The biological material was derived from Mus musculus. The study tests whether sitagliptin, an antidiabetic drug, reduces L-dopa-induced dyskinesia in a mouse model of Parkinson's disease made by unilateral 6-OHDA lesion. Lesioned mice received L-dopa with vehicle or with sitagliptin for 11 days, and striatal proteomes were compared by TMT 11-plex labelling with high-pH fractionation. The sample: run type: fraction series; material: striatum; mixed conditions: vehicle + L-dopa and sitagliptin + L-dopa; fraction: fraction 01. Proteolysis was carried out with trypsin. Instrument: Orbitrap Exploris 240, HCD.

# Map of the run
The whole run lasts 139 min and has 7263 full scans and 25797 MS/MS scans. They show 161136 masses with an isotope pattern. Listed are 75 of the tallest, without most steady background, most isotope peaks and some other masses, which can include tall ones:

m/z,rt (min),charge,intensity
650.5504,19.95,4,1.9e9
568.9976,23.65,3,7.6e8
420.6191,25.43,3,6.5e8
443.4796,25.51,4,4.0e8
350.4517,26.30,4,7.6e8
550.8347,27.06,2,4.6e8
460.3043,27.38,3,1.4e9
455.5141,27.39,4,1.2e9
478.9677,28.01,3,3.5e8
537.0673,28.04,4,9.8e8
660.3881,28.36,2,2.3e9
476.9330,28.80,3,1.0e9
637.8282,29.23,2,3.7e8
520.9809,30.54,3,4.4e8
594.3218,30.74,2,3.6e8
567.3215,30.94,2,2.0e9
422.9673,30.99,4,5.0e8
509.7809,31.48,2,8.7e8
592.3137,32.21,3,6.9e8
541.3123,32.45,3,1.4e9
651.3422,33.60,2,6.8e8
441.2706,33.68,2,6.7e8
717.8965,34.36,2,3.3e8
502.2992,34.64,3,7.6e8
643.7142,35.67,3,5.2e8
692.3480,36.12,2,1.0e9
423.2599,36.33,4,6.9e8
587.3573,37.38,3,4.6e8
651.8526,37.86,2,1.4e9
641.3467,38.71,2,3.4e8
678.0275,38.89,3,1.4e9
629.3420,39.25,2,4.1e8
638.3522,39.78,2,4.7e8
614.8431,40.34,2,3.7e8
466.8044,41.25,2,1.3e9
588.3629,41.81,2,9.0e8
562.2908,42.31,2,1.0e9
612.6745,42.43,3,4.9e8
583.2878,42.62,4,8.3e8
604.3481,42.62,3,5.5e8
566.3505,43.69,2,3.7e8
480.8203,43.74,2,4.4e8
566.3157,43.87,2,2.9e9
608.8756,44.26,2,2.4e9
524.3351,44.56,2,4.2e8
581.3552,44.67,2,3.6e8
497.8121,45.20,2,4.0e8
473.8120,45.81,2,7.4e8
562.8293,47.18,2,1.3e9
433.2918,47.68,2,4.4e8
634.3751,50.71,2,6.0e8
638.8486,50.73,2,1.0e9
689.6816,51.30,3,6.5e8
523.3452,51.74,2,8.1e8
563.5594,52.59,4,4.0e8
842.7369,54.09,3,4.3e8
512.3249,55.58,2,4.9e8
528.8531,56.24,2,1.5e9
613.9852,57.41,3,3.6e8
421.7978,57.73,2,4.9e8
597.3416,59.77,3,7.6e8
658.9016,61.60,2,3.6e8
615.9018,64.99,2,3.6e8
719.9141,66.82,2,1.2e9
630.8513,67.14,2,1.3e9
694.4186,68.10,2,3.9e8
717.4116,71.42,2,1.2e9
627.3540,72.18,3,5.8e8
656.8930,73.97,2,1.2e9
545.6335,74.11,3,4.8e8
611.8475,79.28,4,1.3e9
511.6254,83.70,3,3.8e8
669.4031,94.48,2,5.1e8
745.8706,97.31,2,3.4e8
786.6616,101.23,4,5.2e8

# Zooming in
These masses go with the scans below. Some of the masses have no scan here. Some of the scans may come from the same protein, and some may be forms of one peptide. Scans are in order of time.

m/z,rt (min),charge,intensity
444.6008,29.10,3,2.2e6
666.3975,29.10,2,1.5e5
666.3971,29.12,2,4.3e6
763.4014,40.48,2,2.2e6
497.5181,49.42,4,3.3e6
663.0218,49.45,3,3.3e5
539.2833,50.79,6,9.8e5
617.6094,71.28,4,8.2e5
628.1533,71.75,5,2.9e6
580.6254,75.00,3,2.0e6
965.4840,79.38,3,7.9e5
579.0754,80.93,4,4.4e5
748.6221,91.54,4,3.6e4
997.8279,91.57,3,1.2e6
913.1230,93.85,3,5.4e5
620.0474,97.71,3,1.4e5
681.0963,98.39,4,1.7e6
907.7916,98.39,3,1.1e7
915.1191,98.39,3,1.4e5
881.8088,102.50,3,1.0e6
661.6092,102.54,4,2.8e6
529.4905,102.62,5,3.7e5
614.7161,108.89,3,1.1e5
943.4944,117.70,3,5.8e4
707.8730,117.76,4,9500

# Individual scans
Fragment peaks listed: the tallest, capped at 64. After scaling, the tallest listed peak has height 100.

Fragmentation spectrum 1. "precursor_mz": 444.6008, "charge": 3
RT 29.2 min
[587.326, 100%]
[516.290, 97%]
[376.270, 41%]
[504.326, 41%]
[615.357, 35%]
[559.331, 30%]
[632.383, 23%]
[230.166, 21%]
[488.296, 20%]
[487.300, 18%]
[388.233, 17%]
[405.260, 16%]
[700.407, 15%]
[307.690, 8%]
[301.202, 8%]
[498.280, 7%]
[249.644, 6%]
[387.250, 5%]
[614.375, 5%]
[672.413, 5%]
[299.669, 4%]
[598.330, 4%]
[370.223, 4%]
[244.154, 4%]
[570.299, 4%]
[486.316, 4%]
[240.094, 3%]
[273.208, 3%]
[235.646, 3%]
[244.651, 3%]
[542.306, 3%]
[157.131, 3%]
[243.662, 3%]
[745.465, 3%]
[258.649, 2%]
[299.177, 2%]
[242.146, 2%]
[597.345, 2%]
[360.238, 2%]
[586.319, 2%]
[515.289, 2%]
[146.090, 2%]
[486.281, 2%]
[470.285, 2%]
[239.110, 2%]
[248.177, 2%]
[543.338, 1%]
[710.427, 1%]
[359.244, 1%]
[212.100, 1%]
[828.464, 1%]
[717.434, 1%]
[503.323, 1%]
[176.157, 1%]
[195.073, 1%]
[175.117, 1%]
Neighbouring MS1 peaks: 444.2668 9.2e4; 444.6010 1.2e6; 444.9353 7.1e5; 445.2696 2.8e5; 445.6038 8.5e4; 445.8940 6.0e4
Ranked matches:
#1 (tmt)-ASQALQQK(tmt): firm, 99%
Protein: SEC14 domain and spectrin repeat-containing protein 1 (Sestd1, Q80UK0)
Fragment annotation: intact tag 230.166, LQ internal 242.146, y(2)-NH3++ 244.154, a(1) 273.208, b(1) 301.202, y(1)-NH3 359.244, a(2) 360.238, b(2)-H2O 370.223, y(1) 376.270, b(2) 388.233, y(2)-H2O 486.316, y(2)-NH3 487.300, a(3) 488.296, b(3)-H2O 498.280, y(2) 504.326, b(3) 516.290, a(4) 559.331, b(4)-NH3 570.299, b(4) 587.326, y(3)-H2O 614.375, y(3)-NH3 615.357, y(3) 632.383, a(5) 672.413, b(5) 700.407, y(4) 745.465, b(6) 828.464

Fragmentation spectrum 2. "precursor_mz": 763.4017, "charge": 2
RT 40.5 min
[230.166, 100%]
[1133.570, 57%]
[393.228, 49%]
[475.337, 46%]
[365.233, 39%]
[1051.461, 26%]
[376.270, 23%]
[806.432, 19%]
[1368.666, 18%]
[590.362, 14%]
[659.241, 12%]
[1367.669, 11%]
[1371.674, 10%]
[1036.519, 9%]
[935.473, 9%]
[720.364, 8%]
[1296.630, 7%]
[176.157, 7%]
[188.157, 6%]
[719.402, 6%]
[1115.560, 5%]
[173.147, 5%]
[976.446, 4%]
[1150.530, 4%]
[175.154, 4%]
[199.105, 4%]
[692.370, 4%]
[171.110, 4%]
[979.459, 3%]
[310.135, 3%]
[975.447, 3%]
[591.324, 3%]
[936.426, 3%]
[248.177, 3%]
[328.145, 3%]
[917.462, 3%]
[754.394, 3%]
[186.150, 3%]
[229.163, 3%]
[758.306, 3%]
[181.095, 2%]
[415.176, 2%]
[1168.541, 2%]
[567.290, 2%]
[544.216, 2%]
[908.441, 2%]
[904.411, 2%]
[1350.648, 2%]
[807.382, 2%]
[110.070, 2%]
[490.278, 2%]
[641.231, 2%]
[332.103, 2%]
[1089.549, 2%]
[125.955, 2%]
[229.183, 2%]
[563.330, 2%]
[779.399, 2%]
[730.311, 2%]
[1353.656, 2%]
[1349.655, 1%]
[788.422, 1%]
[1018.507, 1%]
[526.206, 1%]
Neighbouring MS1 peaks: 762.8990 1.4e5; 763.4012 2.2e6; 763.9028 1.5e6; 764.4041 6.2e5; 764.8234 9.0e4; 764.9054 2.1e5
Ranked matches:
#1 (tmt)-YPTESEDVK(tmt): firm, 99%
Protein: Vesicular acetylcholine transporter (Slc18a3, O35304)
Fragment annotation: PT-CO internal 171.110, PT-H2O internal 181.095, PT internal 199.105, intact tag 230.166, PTE-H2O internal 310.135, PTE internal 328.145, SED internal 332.103, a(1) 365.233, y(1) 376.270, b(1) 393.228, PTES internal 415.176, y(2) 475.337, b(2) 490.278, PTESE internal 544.216, a(3) 563.330, y(8)++ 567.290, y(3) 590.362, b(3) 591.324, PTESED internal 659.241, a(4) 692.370, y(4) 719.402, b(4) 720.364, parent-H2O++ 754.394, y(5)-H2O 788.422, y(5) 806.432, y(6)-H2O 917.462, y(6) 935.473, y(7)-H2O 1018.507, y(7) 1036.519, b(7) 1051.461, y(8)-H2O 1115.560, y(8) 1133.570, b(8) 1150.530

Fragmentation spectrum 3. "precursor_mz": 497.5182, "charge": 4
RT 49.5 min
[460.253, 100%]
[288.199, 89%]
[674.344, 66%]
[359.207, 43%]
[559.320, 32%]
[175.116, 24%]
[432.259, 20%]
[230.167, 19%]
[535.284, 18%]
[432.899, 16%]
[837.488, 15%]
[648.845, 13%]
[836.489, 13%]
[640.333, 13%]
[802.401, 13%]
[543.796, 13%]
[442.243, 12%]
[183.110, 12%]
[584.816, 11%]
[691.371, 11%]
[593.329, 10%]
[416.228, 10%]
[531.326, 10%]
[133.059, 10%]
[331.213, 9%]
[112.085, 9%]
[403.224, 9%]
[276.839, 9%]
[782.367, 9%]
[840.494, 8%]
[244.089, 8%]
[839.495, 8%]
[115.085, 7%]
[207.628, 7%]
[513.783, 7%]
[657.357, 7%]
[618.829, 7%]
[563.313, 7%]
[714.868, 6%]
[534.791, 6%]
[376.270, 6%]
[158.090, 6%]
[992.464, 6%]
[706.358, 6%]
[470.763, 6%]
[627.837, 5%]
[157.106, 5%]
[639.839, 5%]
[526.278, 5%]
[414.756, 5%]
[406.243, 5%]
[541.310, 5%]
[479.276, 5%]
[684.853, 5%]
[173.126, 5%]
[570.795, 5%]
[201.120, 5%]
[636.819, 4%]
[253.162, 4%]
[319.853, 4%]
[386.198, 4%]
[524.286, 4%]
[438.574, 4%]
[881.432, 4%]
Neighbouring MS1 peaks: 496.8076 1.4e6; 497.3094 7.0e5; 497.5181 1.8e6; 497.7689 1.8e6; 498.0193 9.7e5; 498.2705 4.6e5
Ranked matches:
#1 (tmt)-ETVDQVEELRRDLR: firm, 99%
Protein: Cytoplasmic dynein 1 heavy chain 1 (Dync1h1, Q9JHU4)
Fragment annotation: R-NH3 immonium 112.085, y(1)-H2O 157.106, y(1)-NH3 158.090, TV-CO internal 173.126, y(1) 175.116, TV-H2O internal 183.110, TV internal 201.120, intact tag 230.167, DQ internal 244.089, y(6)+++ 276.839, y(2) 288.199, y(7)+++ 319.853, a(1) 331.213, b(1) 359.207, y(3)-NH3 386.198, y(3) 403.224, y(6)-NH3++ 406.243, y(6)++ 414.756, a(2) 432.259, y(10)+++ 438.574, b(2)-H2O 442.243, b(2) 460.253, y(7)-NH3++ 470.763, y(7)++ 479.276, a(3) 531.326, y(8)-H2O++ 534.791, y(8)-NH3++ 535.284, b(3)-H2O 541.310, y(8)++ 543.796, b(3) 559.320, y(9)-NH3++ 584.816, y(9)++ 593.329, y(10)-NH3++ 648.845, y(10)++ 657.357, b(4) 674.344, b(10)-NH3++ 706.358, b(10)++ 714.868, b(5) 802.401

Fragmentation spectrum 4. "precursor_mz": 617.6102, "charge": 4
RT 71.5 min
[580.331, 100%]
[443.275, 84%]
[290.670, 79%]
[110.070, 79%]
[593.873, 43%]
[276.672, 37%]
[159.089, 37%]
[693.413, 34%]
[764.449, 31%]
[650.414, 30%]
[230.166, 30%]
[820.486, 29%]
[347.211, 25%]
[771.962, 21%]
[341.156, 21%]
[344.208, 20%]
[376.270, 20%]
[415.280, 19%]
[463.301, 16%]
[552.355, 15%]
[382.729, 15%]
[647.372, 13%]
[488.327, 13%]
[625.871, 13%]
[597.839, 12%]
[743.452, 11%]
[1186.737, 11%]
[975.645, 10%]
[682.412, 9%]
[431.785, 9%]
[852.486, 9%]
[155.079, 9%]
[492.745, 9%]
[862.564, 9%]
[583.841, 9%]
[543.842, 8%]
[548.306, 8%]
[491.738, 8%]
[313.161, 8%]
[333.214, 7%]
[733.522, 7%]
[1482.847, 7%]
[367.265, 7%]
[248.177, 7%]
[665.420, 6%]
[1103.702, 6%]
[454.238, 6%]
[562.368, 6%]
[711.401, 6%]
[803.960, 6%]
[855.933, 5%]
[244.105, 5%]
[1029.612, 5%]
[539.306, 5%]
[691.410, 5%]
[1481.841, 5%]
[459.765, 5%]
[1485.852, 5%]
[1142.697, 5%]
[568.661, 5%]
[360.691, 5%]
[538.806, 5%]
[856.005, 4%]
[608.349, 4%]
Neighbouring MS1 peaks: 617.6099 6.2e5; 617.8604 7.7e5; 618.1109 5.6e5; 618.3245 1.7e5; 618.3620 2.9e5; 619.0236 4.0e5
Ranked matches:
#1 (tmt)-NVHLAPGWLM(ox)QLEK(tmt)K(tmt): firm, 99%
Protein: Cytoplasmic dynein 1 heavy chain 1 (Dync1h1, Q9JHU4)
Fragment annotation: H immonium 110.070, PG internal 155.079, W immonium 159.089, intact tag 230.166, GW internal 244.105, b(3)++ 290.670, PGW internal 341.156, b(1) 344.208, b(4)++ 347.211, y(2)++ 367.265, y(1) 376.270, b(5)++ 382.729, a(2) 415.280, y(3)++ 431.785, b(2) 443.275, PGWL internal 454.238, b(7)++ 459.765, y(4)++ 488.327, y(5)-NH3++ 543.842, y(5)++ 552.355, y(10)+++ 568.661, b(3) 580.331, y(6)-CH4SO++ 593.873, y(6)++ 625.871, y(7)-CH4SO++ 650.414, a(4) 665.420, y(7)++ 682.412, b(4) 693.413, y(2) 733.522, b(5) 764.449, y(9)-CH4SO++ 771.962, y(9)++ 803.960, y(10)-CH4SO++ 820.486, y(10)++ 852.486, y(3) 862.564, y(4) 975.645, y(5) 1103.702, y(6)-CH4SO 1186.737

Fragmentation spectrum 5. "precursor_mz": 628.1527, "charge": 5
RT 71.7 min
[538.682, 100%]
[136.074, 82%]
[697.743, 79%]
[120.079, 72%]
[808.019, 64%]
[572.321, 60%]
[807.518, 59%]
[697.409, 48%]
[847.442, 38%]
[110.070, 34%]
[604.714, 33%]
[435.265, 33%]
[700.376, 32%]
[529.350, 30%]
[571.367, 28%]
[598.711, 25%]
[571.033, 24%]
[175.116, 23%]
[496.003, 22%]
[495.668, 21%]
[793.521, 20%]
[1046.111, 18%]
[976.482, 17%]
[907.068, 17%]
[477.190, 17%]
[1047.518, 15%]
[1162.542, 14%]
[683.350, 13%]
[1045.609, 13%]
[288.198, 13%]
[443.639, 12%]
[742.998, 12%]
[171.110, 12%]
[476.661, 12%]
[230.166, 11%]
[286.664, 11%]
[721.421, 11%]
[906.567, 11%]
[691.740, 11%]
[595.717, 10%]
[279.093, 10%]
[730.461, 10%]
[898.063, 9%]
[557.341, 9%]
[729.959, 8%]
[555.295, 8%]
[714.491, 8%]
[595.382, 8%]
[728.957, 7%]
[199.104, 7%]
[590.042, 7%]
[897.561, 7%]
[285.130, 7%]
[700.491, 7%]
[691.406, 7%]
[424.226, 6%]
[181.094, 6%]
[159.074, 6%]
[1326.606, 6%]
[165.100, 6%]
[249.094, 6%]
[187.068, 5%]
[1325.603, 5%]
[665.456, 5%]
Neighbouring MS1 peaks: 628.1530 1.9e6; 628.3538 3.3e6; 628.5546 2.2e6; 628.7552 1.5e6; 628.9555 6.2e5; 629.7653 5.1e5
Ranked matches:
#1 (tmt)-IK(tmt)LK(tmt)GTVGEPTYDAEFQHFLR: firm, 99%
Protein: Cytoplasmic dynein 1 heavy chain 1 (Dync1h1, Q9JHU4)
Fragment annotation: H immonium 110.070, F immonium 120.079, Y immonium 136.074, GT internal 159.074, PT-CO internal 171.110, y(1) 175.116, PT-H2O internal 181.094, GE internal 187.068, PT internal 199.104, intact tag 230.166, YD internal 279.093, HF internal 285.130, y(4)++ 286.664, y(2) 288.198, y(6)++ 424.226, y(3) 435.265, b(6)+++ 443.639, b(7)+++ 476.661, PTYD internal 477.190, b(8)+++ 495.668, b(8)+++ isotope 496.003, b(9)+++ 538.682, y(4)-NH3 555.295, b(10)+++ 571.033, b(10)+++ isotope 571.367, y(4) 572.321, b(11)+++ 604.714, y(5)-NH3 683.350, b(13)+++ 697.409, b(13)+++ isotope 697.743, y(5) 700.376, b(7)++ 714.491, b(8)++ 742.998, b(9)++ 807.518, b(9)++ isotope 808.019, y(6) 847.442, b(11)-H2O++ 897.561, b(11)-H2O++ isotope 898.063, b(11)++ 906.567, b(11)++ isotope 907.068, y(7) 976.482, b(13)++ 1045.609, b(13)++ isotope 1046.111, y(8) 1047.518, y(9) 1162.542, y(10) 1325.603, y(10) isotope 1326.606

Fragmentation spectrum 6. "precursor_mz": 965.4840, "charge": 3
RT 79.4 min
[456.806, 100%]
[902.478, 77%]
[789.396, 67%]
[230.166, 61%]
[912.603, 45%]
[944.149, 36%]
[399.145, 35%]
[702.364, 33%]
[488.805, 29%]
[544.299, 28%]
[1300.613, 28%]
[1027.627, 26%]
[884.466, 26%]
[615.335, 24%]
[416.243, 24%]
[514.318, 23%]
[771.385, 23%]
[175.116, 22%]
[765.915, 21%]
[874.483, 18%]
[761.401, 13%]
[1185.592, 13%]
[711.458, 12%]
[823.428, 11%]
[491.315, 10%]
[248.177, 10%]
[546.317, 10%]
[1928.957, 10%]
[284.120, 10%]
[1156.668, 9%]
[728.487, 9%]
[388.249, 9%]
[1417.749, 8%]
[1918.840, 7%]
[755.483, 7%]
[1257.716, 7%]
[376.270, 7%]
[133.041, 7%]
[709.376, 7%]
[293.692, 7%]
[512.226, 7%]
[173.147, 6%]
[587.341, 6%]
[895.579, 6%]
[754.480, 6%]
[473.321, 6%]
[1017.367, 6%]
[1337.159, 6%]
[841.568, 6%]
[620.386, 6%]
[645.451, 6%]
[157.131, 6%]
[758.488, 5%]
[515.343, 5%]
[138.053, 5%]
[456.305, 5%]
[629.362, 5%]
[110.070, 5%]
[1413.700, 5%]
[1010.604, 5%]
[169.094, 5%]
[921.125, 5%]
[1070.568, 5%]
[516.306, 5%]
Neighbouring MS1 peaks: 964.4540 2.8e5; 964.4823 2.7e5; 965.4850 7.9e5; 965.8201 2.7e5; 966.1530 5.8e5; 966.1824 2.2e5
Ranked matches:
#1 (tmt)-WQASSLPADDLC(cam)TEN(deam)AIM(ox)LK(tmt)R: firm, 98%
Protein: Cytoplasmic dynein 1 heavy chain 1 (Dync1h1, Q9JHU4)
Fragment annotation: C(cam) immonium 133.041, PA internal 169.094, y(1) 175.116, intact tag 230.166, PAD internal 284.120, a(1) 388.249, PADD internal 399.145, b(1) 416.243, y(6)-CH4SO++ 456.806, y(6)++ 488.805, PADDL internal 512.226, y(7)-CH4SO++ 514.318, y(2)-NH3 515.343, a(2) 516.306, b(2) 544.299, y(7)++ 546.317, a(3) 587.341, b(3) 615.335, y(3) 645.451, b(4) 702.364, y(4)-CH4SO 728.487, a(5) 761.401, b(5)-H2O 771.385, b(5) 789.396, y(5)-CH4SO 841.568, a(6) 874.483, b(6)-H2O 884.466, b(6) 902.478, y(6)-CH4SO 912.603, parent-CH4SO+++ 944.149, y(7)-CH4SO 1027.627, b(8) 1070.568, y(8)-CH4SO 1156.668, b(9) 1185.592, y(9)-CH4SO 1257.716, b(10) 1300.613, b(11) 1413.700, y(10)-CH4SO 1417.749, b(15) 1918.840, y(15)-CH4SO 1928.957

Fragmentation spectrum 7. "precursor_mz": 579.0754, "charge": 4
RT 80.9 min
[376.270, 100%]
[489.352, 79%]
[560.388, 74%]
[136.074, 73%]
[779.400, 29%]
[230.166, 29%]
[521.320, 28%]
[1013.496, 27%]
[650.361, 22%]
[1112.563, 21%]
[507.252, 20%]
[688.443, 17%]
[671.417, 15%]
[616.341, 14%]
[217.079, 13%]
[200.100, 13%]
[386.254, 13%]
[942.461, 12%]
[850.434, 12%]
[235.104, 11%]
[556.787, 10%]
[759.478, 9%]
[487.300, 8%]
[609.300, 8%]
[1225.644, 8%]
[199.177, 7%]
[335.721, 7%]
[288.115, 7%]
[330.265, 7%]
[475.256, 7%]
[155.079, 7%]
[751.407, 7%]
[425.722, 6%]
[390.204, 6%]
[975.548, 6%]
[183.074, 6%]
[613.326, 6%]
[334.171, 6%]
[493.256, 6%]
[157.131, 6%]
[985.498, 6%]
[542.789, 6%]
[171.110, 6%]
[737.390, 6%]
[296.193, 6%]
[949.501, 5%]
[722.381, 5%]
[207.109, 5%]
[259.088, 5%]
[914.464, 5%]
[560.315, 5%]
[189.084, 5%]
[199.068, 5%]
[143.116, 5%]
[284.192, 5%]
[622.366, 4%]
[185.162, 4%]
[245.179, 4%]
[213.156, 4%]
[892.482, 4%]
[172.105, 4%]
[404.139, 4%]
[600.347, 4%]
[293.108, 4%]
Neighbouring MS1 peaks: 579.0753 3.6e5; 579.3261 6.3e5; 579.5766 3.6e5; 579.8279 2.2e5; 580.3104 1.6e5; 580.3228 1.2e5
Ranked matches:
#1 YK(tmt)EEYAVLISEAQAIK(tmt): firm, 99%
Protein: Cytoplasmic dynein 1 heavy chain 1 (Dync1h1, Q9JHU4)
Fragment annotation: Y immonium 136.074, AV-CO internal 143.116, AV internal 171.110, AQ-CO internal 172.105, VL-CO internal 185.162, SE-CO internal 189.084, SE-H2O internal 199.068, AQ internal 200.100, YA-CO internal 207.109, VL internal 213.156, SE internal 217.079, intact tag 230.166, YA internal 235.104, y(2)++ 245.179, EE internal 259.088, AVL internal 284.192, SEA internal 288.115, EY internal 293.108, YAV internal 334.171, y(1) 376.270, b(4)++ 390.204, K(tmt)E internal 487.300, y(2) 489.352, b(6)++ 507.252, b(2) 521.320, b(7)++ 556.787, y(3) 560.388, b(8)++ 613.326, K(tmt)EE internal 616.341, a(3) 622.366, b(3) 650.361, y(4)-NH3 671.417, y(4) 688.443, a(4) 751.407, y(5) 759.478, b(4) 779.400, a(5) 914.464, b(5) 942.461, y(7) 975.548, a(6) 985.498, b(6) 1013.496, b(7) 1112.563, b(8) 1225.644

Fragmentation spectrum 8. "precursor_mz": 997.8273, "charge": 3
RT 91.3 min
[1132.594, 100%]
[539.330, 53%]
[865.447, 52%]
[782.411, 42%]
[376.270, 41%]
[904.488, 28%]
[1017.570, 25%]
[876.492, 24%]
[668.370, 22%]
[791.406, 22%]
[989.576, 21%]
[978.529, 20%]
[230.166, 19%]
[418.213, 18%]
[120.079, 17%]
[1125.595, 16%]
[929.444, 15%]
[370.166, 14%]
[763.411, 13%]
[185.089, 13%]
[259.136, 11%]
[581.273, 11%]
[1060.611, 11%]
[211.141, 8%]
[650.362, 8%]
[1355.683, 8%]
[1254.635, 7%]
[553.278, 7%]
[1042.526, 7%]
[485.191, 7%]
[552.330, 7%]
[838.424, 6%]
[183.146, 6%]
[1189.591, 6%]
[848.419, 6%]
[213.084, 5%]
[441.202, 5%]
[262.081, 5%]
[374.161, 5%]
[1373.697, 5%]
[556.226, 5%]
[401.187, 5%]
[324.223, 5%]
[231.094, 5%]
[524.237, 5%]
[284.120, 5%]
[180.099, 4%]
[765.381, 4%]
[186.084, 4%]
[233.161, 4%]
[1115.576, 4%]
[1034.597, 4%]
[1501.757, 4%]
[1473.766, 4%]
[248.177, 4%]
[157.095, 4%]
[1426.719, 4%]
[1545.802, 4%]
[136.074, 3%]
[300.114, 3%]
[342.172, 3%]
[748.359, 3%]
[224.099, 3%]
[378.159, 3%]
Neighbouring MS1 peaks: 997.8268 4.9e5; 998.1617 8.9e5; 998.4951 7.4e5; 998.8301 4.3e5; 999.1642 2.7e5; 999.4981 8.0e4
Ranked matches:
#1 FNRYPLIIDPSGQATEFIM(ox)NEYK(tmt): firm, 99%
Protein: Cytoplasmic dynein 1 heavy chain 1 (Dync1h1, Q9JHU4)
Fragment annotation: F immonium 120.079, Y immonium 136.074, PS-CO internal 157.095, PL-CO internal 183.146, PS internal 185.089, GQ internal 186.084, PL internal 211.141, DP internal 213.084, intact tag 230.166, TE internal 231.094, M(ox)N internal 262.081, DPS internal 300.114, PLI internal 324.223, PSGQ internal 370.166, y(1) 376.270, TEF internal 378.159, b(3)-NH3 401.187, b(3) 418.213, PSGQA internal 441.202, y(2) 539.330, PLIID internal 552.330, a(4) 553.278, b(4) 581.273, y(3)-H2O 650.362, y(3) 668.370, a(6) 763.411, y(4)-NH3 765.381, y(4) 782.411, b(6) 791.406, y(5)-CH4SO 865.447, a(7) 876.492, b(7) 904.488, y(5) 929.444, y(6)-CH4SO 978.529, a(8) 989.576, b(8) 1017.570, y(6) 1042.526, b(9)-NH3 1115.576, y(7)-CH4SO 1125.595, b(9) 1132.594, y(7) 1189.591, y(8)-CH4SO 1254.635, b(12)-H2O 1355.683, b(12) 1373.697, y(10)-CH4SO 1426.719, a(13) 1473.766, b(13) 1501.757

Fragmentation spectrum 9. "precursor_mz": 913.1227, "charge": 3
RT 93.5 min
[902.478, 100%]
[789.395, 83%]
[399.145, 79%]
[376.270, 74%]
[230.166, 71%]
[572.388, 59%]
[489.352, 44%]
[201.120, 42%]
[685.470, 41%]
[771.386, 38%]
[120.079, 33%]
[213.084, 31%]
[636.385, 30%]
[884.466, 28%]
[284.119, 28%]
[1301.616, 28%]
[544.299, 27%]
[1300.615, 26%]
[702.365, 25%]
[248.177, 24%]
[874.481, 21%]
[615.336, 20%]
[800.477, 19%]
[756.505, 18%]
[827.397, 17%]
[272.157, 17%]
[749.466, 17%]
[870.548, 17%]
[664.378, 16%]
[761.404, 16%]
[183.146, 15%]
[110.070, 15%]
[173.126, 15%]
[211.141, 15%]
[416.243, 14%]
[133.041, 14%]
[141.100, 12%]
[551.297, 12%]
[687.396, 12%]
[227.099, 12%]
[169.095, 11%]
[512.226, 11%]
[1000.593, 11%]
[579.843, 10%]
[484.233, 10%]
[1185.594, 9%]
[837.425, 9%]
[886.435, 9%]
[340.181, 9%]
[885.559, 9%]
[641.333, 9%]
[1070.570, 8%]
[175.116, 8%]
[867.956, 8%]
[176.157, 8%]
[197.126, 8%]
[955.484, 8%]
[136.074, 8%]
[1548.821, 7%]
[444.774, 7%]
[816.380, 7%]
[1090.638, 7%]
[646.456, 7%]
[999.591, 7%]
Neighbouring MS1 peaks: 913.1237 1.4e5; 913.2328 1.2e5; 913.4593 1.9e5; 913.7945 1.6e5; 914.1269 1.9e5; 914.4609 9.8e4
Against scan 6, this peptide measures about 157.08 Da lighter. Recurring here: that scan's b(2), b(3), b(4), b(5), b(6), b(8), b(9) and b(10).
Ranked matches:
#1 (tmt)-WQASSLPADDLC(cam)TENAIM(ox)LK(tmt): firm, 99%
Protein: Cytoplasmic dynein 1 heavy chain 1 (Dync1h1, Q9JHU4)
Fragment annotation: C(cam) immonium 133.041, intact tag 230.166, PAD internal 284.119, y(1) 376.270, PADD internal 399.145, b(1) 416.243, y(2) 489.352, PADDL internal 512.226, b(2) 544.299, y(3)-CH4SO 572.388, b(3) 615.336, y(3) 636.385, y(4)-CH4SO 685.470, b(4) 702.365, y(4) 749.466, y(5)-CH4SO 756.505, a(5) 761.404, b(5)-H2O 771.386, b(5) 789.395, y(6)-CH4SO 870.548, a(6) 874.481, b(6)-H2O 884.466, b(6) 902.478, y(7)-CH4SO 999.591, b(8) 1070.570, b(9) 1185.594, b(10) 1300.615, b(10) isotope 1301.616

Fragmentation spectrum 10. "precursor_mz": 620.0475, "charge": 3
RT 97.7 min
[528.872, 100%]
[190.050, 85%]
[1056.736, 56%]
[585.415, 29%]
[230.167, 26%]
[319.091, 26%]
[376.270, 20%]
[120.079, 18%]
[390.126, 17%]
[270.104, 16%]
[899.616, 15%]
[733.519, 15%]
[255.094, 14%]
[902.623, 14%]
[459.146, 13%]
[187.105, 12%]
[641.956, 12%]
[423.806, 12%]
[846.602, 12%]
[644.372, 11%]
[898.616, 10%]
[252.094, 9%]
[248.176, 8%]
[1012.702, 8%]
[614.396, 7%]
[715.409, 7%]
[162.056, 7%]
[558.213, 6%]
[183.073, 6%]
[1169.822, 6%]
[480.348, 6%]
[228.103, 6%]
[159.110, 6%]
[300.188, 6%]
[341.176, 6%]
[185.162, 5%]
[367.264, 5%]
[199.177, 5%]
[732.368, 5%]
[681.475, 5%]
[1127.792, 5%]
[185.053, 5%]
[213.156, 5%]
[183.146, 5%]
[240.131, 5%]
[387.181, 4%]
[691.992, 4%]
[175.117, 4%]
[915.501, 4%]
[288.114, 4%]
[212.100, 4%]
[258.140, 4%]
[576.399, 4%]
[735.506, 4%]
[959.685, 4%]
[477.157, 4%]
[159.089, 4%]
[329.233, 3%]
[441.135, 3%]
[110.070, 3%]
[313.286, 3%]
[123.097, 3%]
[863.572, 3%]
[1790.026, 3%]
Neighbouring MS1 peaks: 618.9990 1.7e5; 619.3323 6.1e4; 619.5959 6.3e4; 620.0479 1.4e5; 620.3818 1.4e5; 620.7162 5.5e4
Ranked matches:
#1 (ac)-M(ox)EASVILPILK(tmt)K(tmt): firm, 99%
Protein: SEC14 domain and spectrin repeat-containing protein 1 (Sestd1, Q80UK0)
Fragment annotation: SV-CO internal 159.110, a(1) 162.056, VI-CO internal 185.162, SV internal 187.105, b(1) 190.050, VI internal 213.156, intact tag 230.167, ASV-H2O internal 240.131, b(2)-CH4SO 255.094, ASV internal 258.140, EAS-H2O internal 270.104, EAS internal 288.114, SVI internal 300.188, b(2) 319.091, y(2)++ 367.264, y(1) 376.270, EASV internal 387.181, b(3) 390.126, y(3)++ 423.806, b(4)-H2O 459.146, b(4) 477.157, y(4)++ 480.348, y(5)++ 528.872, b(5)-H2O 558.213, y(6)++ 585.415, y(7)++ 641.956, PILK(tmt) internal 681.475, y(2) 733.519, y(3) 846.602, y(4) 959.685, y(5) 1056.736, y(6) 1169.822

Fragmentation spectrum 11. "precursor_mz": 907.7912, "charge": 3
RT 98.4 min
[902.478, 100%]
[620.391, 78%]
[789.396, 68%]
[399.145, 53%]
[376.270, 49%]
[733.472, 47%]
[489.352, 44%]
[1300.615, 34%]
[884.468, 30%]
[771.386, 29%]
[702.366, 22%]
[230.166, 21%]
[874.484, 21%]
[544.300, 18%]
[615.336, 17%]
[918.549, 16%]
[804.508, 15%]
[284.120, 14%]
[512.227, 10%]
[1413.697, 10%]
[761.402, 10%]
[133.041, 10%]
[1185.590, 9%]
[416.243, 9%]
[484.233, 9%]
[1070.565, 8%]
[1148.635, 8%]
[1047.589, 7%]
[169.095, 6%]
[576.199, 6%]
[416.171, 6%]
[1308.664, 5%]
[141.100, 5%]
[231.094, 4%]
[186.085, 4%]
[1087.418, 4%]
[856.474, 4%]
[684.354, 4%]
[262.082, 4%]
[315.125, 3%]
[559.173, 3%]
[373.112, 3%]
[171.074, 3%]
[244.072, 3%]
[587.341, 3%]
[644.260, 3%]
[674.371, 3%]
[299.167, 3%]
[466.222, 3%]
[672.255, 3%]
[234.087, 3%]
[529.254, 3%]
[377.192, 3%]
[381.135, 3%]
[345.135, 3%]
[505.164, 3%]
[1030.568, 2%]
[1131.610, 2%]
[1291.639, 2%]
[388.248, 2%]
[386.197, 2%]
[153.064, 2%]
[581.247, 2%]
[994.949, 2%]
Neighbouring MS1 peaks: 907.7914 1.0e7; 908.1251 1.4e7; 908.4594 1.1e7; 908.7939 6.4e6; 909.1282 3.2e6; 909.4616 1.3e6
Relative to scan 9, the neutral mass is about 15.99 Da lighter. Recurring here: that scan's b(4), b(5), b(6), b(8), b(9), b(10), y(1) and y(2). Shifted by that mass: that scan's y(3) to 620.391, y(4) to 733.472.
Ranked matches:
#1 (tmt)-WQASSLPADDLC(cam)TENAIMLK(tmt): firm, 99%
Protein: Cytoplasmic dynein 1 heavy chain 1 (Dync1h1, Q9JHU4)
Fragment annotation: C(cam) immonium 133.041, PA-CO internal 141.100, PA internal 169.095, NA internal 186.085, intact tag 230.166, TE internal 231.094, C(cam)T-CO internal 234.087, C(cam)T-H2O internal 244.072, C(cam)T internal 262.082, PAD internal 284.120, NAI internal 299.167, ENA internal 315.125, TEN internal 345.135, y(1) 376.270, a(1) 388.248, PADD internal 399.145, TENA internal 416.171, b(1) 416.243, y(2) 489.352, C(cam)TEN internal 505.164, PADDL internal 512.227, b(2) 544.300, a(3) 587.341, b(3) 615.336, y(3) 620.391, PADDLC(cam) internal 672.255, a(4) 674.371, b(4)-H2O 684.354, b(4) 702.366, y(4) 733.472, a(5) 761.402, b(5)-H2O 771.386, b(5) 789.396, y(5) 804.508, a(6) 874.484, b(6)-H2O 884.468, b(6) 902.478, y(6) 918.549, y(7)-NH3 1030.568, y(7) 1047.589, b(8) 1070.565, y(8)-NH3 1131.610, y(8) 1148.635, b(9) 1185.590, y(9)-NH3 1291.639, b(10) 1300.615, y(9) 1308.664, b(11) 1413.697

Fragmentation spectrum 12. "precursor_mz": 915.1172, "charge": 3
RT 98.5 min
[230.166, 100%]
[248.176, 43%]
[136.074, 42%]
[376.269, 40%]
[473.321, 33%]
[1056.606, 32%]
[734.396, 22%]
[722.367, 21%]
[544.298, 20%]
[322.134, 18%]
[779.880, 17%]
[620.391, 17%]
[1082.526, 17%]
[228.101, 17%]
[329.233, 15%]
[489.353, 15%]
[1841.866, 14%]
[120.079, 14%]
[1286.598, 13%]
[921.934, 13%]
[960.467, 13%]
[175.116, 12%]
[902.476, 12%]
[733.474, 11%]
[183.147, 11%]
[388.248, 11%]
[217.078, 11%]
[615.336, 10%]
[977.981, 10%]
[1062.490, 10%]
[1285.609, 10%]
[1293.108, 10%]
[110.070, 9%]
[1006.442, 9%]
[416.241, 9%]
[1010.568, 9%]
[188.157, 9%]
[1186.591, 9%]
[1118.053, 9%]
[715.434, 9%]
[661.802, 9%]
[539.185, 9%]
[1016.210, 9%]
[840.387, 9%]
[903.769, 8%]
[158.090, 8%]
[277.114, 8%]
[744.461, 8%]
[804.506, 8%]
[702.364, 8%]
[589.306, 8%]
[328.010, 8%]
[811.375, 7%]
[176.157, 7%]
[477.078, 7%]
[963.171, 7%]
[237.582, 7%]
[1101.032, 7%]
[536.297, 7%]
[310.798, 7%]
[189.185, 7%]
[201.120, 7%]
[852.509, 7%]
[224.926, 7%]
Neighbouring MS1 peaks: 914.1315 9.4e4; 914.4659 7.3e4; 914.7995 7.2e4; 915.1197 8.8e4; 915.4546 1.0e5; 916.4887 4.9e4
Against scan 11, the neutral mass is about 21.98 Da heavier. Recurring here: that scan's b(3), b(4), b(6), y(1), y(2), y(3), y(4) and y(5).
Ranked matches:
#1 (tmt)-WQASSLPADDLC(cam)TENAIMLK(tmt) + a sodium ion in place of a proton (+21.982 Da) (site open): good, 90%
Protein: Cytoplasmic dynein 1 heavy chain 1 (Dync1h1, Q9JHU4)
Fragment annotation: intact tag 230.166, y(1) 376.269, a(1) 388.248, b(1) 416.241, y(2) 489.353, b(2) 544.298, b(3) 615.336, y(3) 620.391, b(4) 702.364, y(10)++ 722.367, y(4) 733.474, y(11)++ 779.880, y(5) 804.506, b(6) 902.476, y(15)++ 977.981, y(14) 1841.866

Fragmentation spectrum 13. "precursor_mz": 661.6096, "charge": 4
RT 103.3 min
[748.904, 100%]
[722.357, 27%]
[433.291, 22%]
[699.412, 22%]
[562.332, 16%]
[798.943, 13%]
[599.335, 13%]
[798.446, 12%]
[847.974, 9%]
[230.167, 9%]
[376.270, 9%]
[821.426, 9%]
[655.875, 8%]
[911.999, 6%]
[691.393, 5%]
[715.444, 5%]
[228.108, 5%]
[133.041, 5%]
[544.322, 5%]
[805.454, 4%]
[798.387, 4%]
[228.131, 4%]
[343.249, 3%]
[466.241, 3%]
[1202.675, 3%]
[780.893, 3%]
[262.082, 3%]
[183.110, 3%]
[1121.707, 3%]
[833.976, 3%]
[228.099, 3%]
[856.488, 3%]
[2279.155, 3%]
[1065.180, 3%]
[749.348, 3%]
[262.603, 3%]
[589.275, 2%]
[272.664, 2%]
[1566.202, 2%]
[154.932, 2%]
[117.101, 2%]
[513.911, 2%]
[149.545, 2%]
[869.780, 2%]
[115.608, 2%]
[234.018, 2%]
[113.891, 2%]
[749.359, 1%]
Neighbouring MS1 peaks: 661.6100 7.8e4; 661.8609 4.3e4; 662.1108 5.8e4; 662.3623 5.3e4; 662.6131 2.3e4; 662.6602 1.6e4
Ranked matches:
#1 (tmt)-LLQDVRQDLADVVQVC(cam)EGK(tmt): firm, 99%
Protein: Cytoplasmic dynein 1 heavy chain 1 (Dync1h1, Q9JHU4)
Fragment annotation: C(cam) immonium 133.041, VQ internal 228.131, intact tag 230.167, y(3)-H2O++ 272.664, b(1) 343.249, y(1) 376.270, y(2) 433.291, y(6)-H2O++ 466.241, y(3)-H2O 544.322, y(3) 562.332, b(8)++ 599.335, b(9)++ 655.875, b(10)++ 691.393, b(4) 699.412, y(4) 722.357, b(11)++ 748.904, b(12)++ 798.446, b(12)++ isotope 798.943, y(5) 821.426, b(13)++ 847.974, b(14)++ 911.999

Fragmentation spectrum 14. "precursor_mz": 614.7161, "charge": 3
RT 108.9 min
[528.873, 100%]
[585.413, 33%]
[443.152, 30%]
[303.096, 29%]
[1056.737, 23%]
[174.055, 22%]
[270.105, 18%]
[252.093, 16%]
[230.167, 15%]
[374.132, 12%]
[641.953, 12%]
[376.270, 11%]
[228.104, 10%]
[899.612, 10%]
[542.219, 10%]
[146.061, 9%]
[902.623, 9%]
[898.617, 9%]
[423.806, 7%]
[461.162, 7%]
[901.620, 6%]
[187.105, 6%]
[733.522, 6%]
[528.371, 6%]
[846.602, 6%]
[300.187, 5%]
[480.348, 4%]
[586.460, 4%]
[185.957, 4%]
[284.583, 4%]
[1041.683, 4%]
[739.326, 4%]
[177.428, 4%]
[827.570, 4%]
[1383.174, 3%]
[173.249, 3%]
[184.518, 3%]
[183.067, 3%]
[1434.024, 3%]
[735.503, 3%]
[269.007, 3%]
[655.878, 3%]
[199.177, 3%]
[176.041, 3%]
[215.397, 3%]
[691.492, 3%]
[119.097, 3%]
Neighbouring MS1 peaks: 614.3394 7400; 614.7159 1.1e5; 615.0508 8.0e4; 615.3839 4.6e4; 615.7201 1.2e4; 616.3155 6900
Relative to scan 10, this peptide measures about 15.99 Da lighter. Shared peaks include scan 10's y(2), y(3), y(3)++, y(4)++, y(5), y(5)++, y(6)++ and y(7)++. Shifted by that mass: scan 10's b(1) to 174.055, b(2) to 303.096, b(3) to 374.132, b(4) to 461.162.
Ranked matches:
#1 (ac)-MEASVILPILK(tmt)K(tmt): firm, 99%
Protein: SEC14 domain and spectrin repeat-containing protein 1 (Sestd1, Q80UK0)
Fragment annotation: a(1) 146.061, b(1) 174.055, SV internal 187.105, intact tag 230.167, SVI internal 300.187, b(2) 303.096, b(3) 374.132, y(1) 376.270, y(3)++ 423.806, b(4)-H2O 443.152, b(4) 461.162, y(4)++ 480.348, y(5)++ 528.873, b(5)-H2O 542.219, y(6)++ 585.413, y(7)++ 641.953, y(8)++ 691.492, y(2) 733.522, y(3) 846.602, y(5) 1056.737

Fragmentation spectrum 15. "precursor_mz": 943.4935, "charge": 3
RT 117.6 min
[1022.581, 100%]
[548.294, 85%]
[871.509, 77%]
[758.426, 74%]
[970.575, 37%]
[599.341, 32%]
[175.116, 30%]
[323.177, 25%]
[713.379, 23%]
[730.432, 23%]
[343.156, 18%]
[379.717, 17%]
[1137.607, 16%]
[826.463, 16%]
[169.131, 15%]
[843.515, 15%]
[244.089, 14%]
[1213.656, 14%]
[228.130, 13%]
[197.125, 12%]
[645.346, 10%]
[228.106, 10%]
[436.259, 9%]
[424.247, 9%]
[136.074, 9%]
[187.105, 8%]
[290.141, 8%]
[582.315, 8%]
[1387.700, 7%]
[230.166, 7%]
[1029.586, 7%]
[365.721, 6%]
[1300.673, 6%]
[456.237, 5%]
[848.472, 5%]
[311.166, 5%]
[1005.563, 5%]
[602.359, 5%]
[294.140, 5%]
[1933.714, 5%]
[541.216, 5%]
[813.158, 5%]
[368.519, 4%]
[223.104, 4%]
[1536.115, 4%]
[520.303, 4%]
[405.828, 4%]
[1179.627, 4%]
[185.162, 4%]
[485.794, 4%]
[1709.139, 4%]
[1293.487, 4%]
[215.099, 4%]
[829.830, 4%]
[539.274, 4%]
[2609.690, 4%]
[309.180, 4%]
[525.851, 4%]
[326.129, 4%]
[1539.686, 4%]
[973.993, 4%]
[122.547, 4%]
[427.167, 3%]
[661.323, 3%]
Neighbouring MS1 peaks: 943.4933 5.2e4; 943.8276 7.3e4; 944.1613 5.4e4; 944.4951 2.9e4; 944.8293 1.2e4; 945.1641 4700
Ranked matches:
#1 (tmt)-FGNPLLVQDVESYDPVLNPVLN(deam)R: firm, 99%
Protein: Cytoplasmic dynein 1 heavy chain 1 (Dync1h1, Q9JHU4)
Fragment annotation: Y immonium 136.074, PV-CO internal 169.131, y(1) 175.116, DV-CO internal 187.105, PV internal 197.125, DV internal 215.099, VQ internal 228.130, intact tag 230.166, QD internal 244.089, y(2) 290.141, NPV internal 311.166, VQD internal 343.156, PVLN internal 424.247, LVQD internal 456.237, a(3) 520.303, b(3) 548.294, y(5)-NH3 582.315, y(5) 599.341, b(4) 645.346, y(6) 713.379, a(5) 730.432, b(5) 758.426, y(7) 826.463, a(6) 843.515, b(6) 871.509, b(7) 970.575, y(9)-NH3 1005.563, y(9) 1022.581, y(10) 1137.607, b(9) 1213.656, y(11) 1300.673, y(12) 1387.700

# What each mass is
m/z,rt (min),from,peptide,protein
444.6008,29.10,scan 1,(tmt)-ASQALQQK(tmt),Sestd1
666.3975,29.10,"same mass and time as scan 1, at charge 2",(tmt)-ASQALQQK(tmt),Sestd1
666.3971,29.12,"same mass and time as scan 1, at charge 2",(tmt)-ASQALQQK(tmt),Sestd1
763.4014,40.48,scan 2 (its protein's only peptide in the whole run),(tmt)-YPTESEDVK(tmt),Slc18a3 (rests on one peptide)
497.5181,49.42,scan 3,(tmt)-ETVDQVEELRRDLR,Dync1h1
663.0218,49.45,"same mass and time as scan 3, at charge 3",(tmt)-ETVDQVEELRRDLR,Dync1h1
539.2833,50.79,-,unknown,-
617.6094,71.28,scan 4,(tmt)-NVHLAPGWLM(ox)QLEK(tmt)K(tmt),Dync1h1
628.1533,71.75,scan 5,(tmt)-IK(tmt)LK(tmt)GTVGEPTYDAEFQHFLR,Dync1h1
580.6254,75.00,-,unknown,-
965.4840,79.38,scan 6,(tmt)-WQASSLPADDLC(cam)TEN(deam)AIM(ox)LK(tmt)R,Dync1h1
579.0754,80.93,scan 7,YK(tmt)EEYAVLISEAQAIK(tmt),Dync1h1
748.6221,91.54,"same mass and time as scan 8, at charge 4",FNRYPLIIDPSGQATEFIM(ox)NEYK(tmt),Dync1h1
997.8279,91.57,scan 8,FNRYPLIIDPSGQATEFIM(ox)NEYK(tmt),Dync1h1
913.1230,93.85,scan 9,(tmt)-WQASSLPADDLC(cam)TENAIM(ox)LK(tmt),Dync1h1
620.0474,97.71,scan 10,(ac)-M(ox)EASVILPILK(tmt)K(tmt),Sestd1
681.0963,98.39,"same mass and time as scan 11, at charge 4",(tmt)-WQASSLPADDLC(cam)TENAIMLK(tmt),Dync1h1
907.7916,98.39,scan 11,(tmt)-WQASSLPADDLC(cam)TENAIMLK(tmt),Dync1h1
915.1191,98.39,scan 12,(tmt)-WQASSLPADDLC(cam)TENAIMLK(tmt) with a sodium ion in place of a proton (+21.982 Da); the site is not settled,Dync1h1
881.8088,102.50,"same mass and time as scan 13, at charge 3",(tmt)-LLQDVRQDLADVVQVC(cam)EGK(tmt),Dync1h1
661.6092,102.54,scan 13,(tmt)-LLQDVRQDLADVVQVC(cam)EGK(tmt),Dync1h1
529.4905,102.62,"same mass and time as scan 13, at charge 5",(tmt)-LLQDVRQDLADVVQVC(cam)EGK(tmt),Dync1h1
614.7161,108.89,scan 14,(ac)-MEASVILPILK(tmt)K(tmt),Sestd1
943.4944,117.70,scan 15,(tmt)-FGNPLLVQDVESYDPVLNPVLN(deam)R,Dync1h1
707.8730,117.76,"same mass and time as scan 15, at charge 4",(tmt)-FGNPLLVQDVESYDPVLNPVLN(deam)R,Dync1h1

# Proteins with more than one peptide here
- Scans 1, 10 and 14: 2 peptides of SEC14 domain and spectrin repeat-containing protein 1 (Sestd1, Q80UK0). These scans cover residues 1-12 and 308-315 of its 696 residues.
- Scans 3, 4, 5, 6, 7, 8, 9, 11, 12, 13 and 15: 9 peptides of Cytoplasmic dynein 1 heavy chain 1 (Dync1h1, Q9JHU4). These scans cover residues 3208-3221, 3445-3460, 3560-3603, 3627-3649, 3888-3908, 4096-4110 and 4421-4439 of its 4644 residues.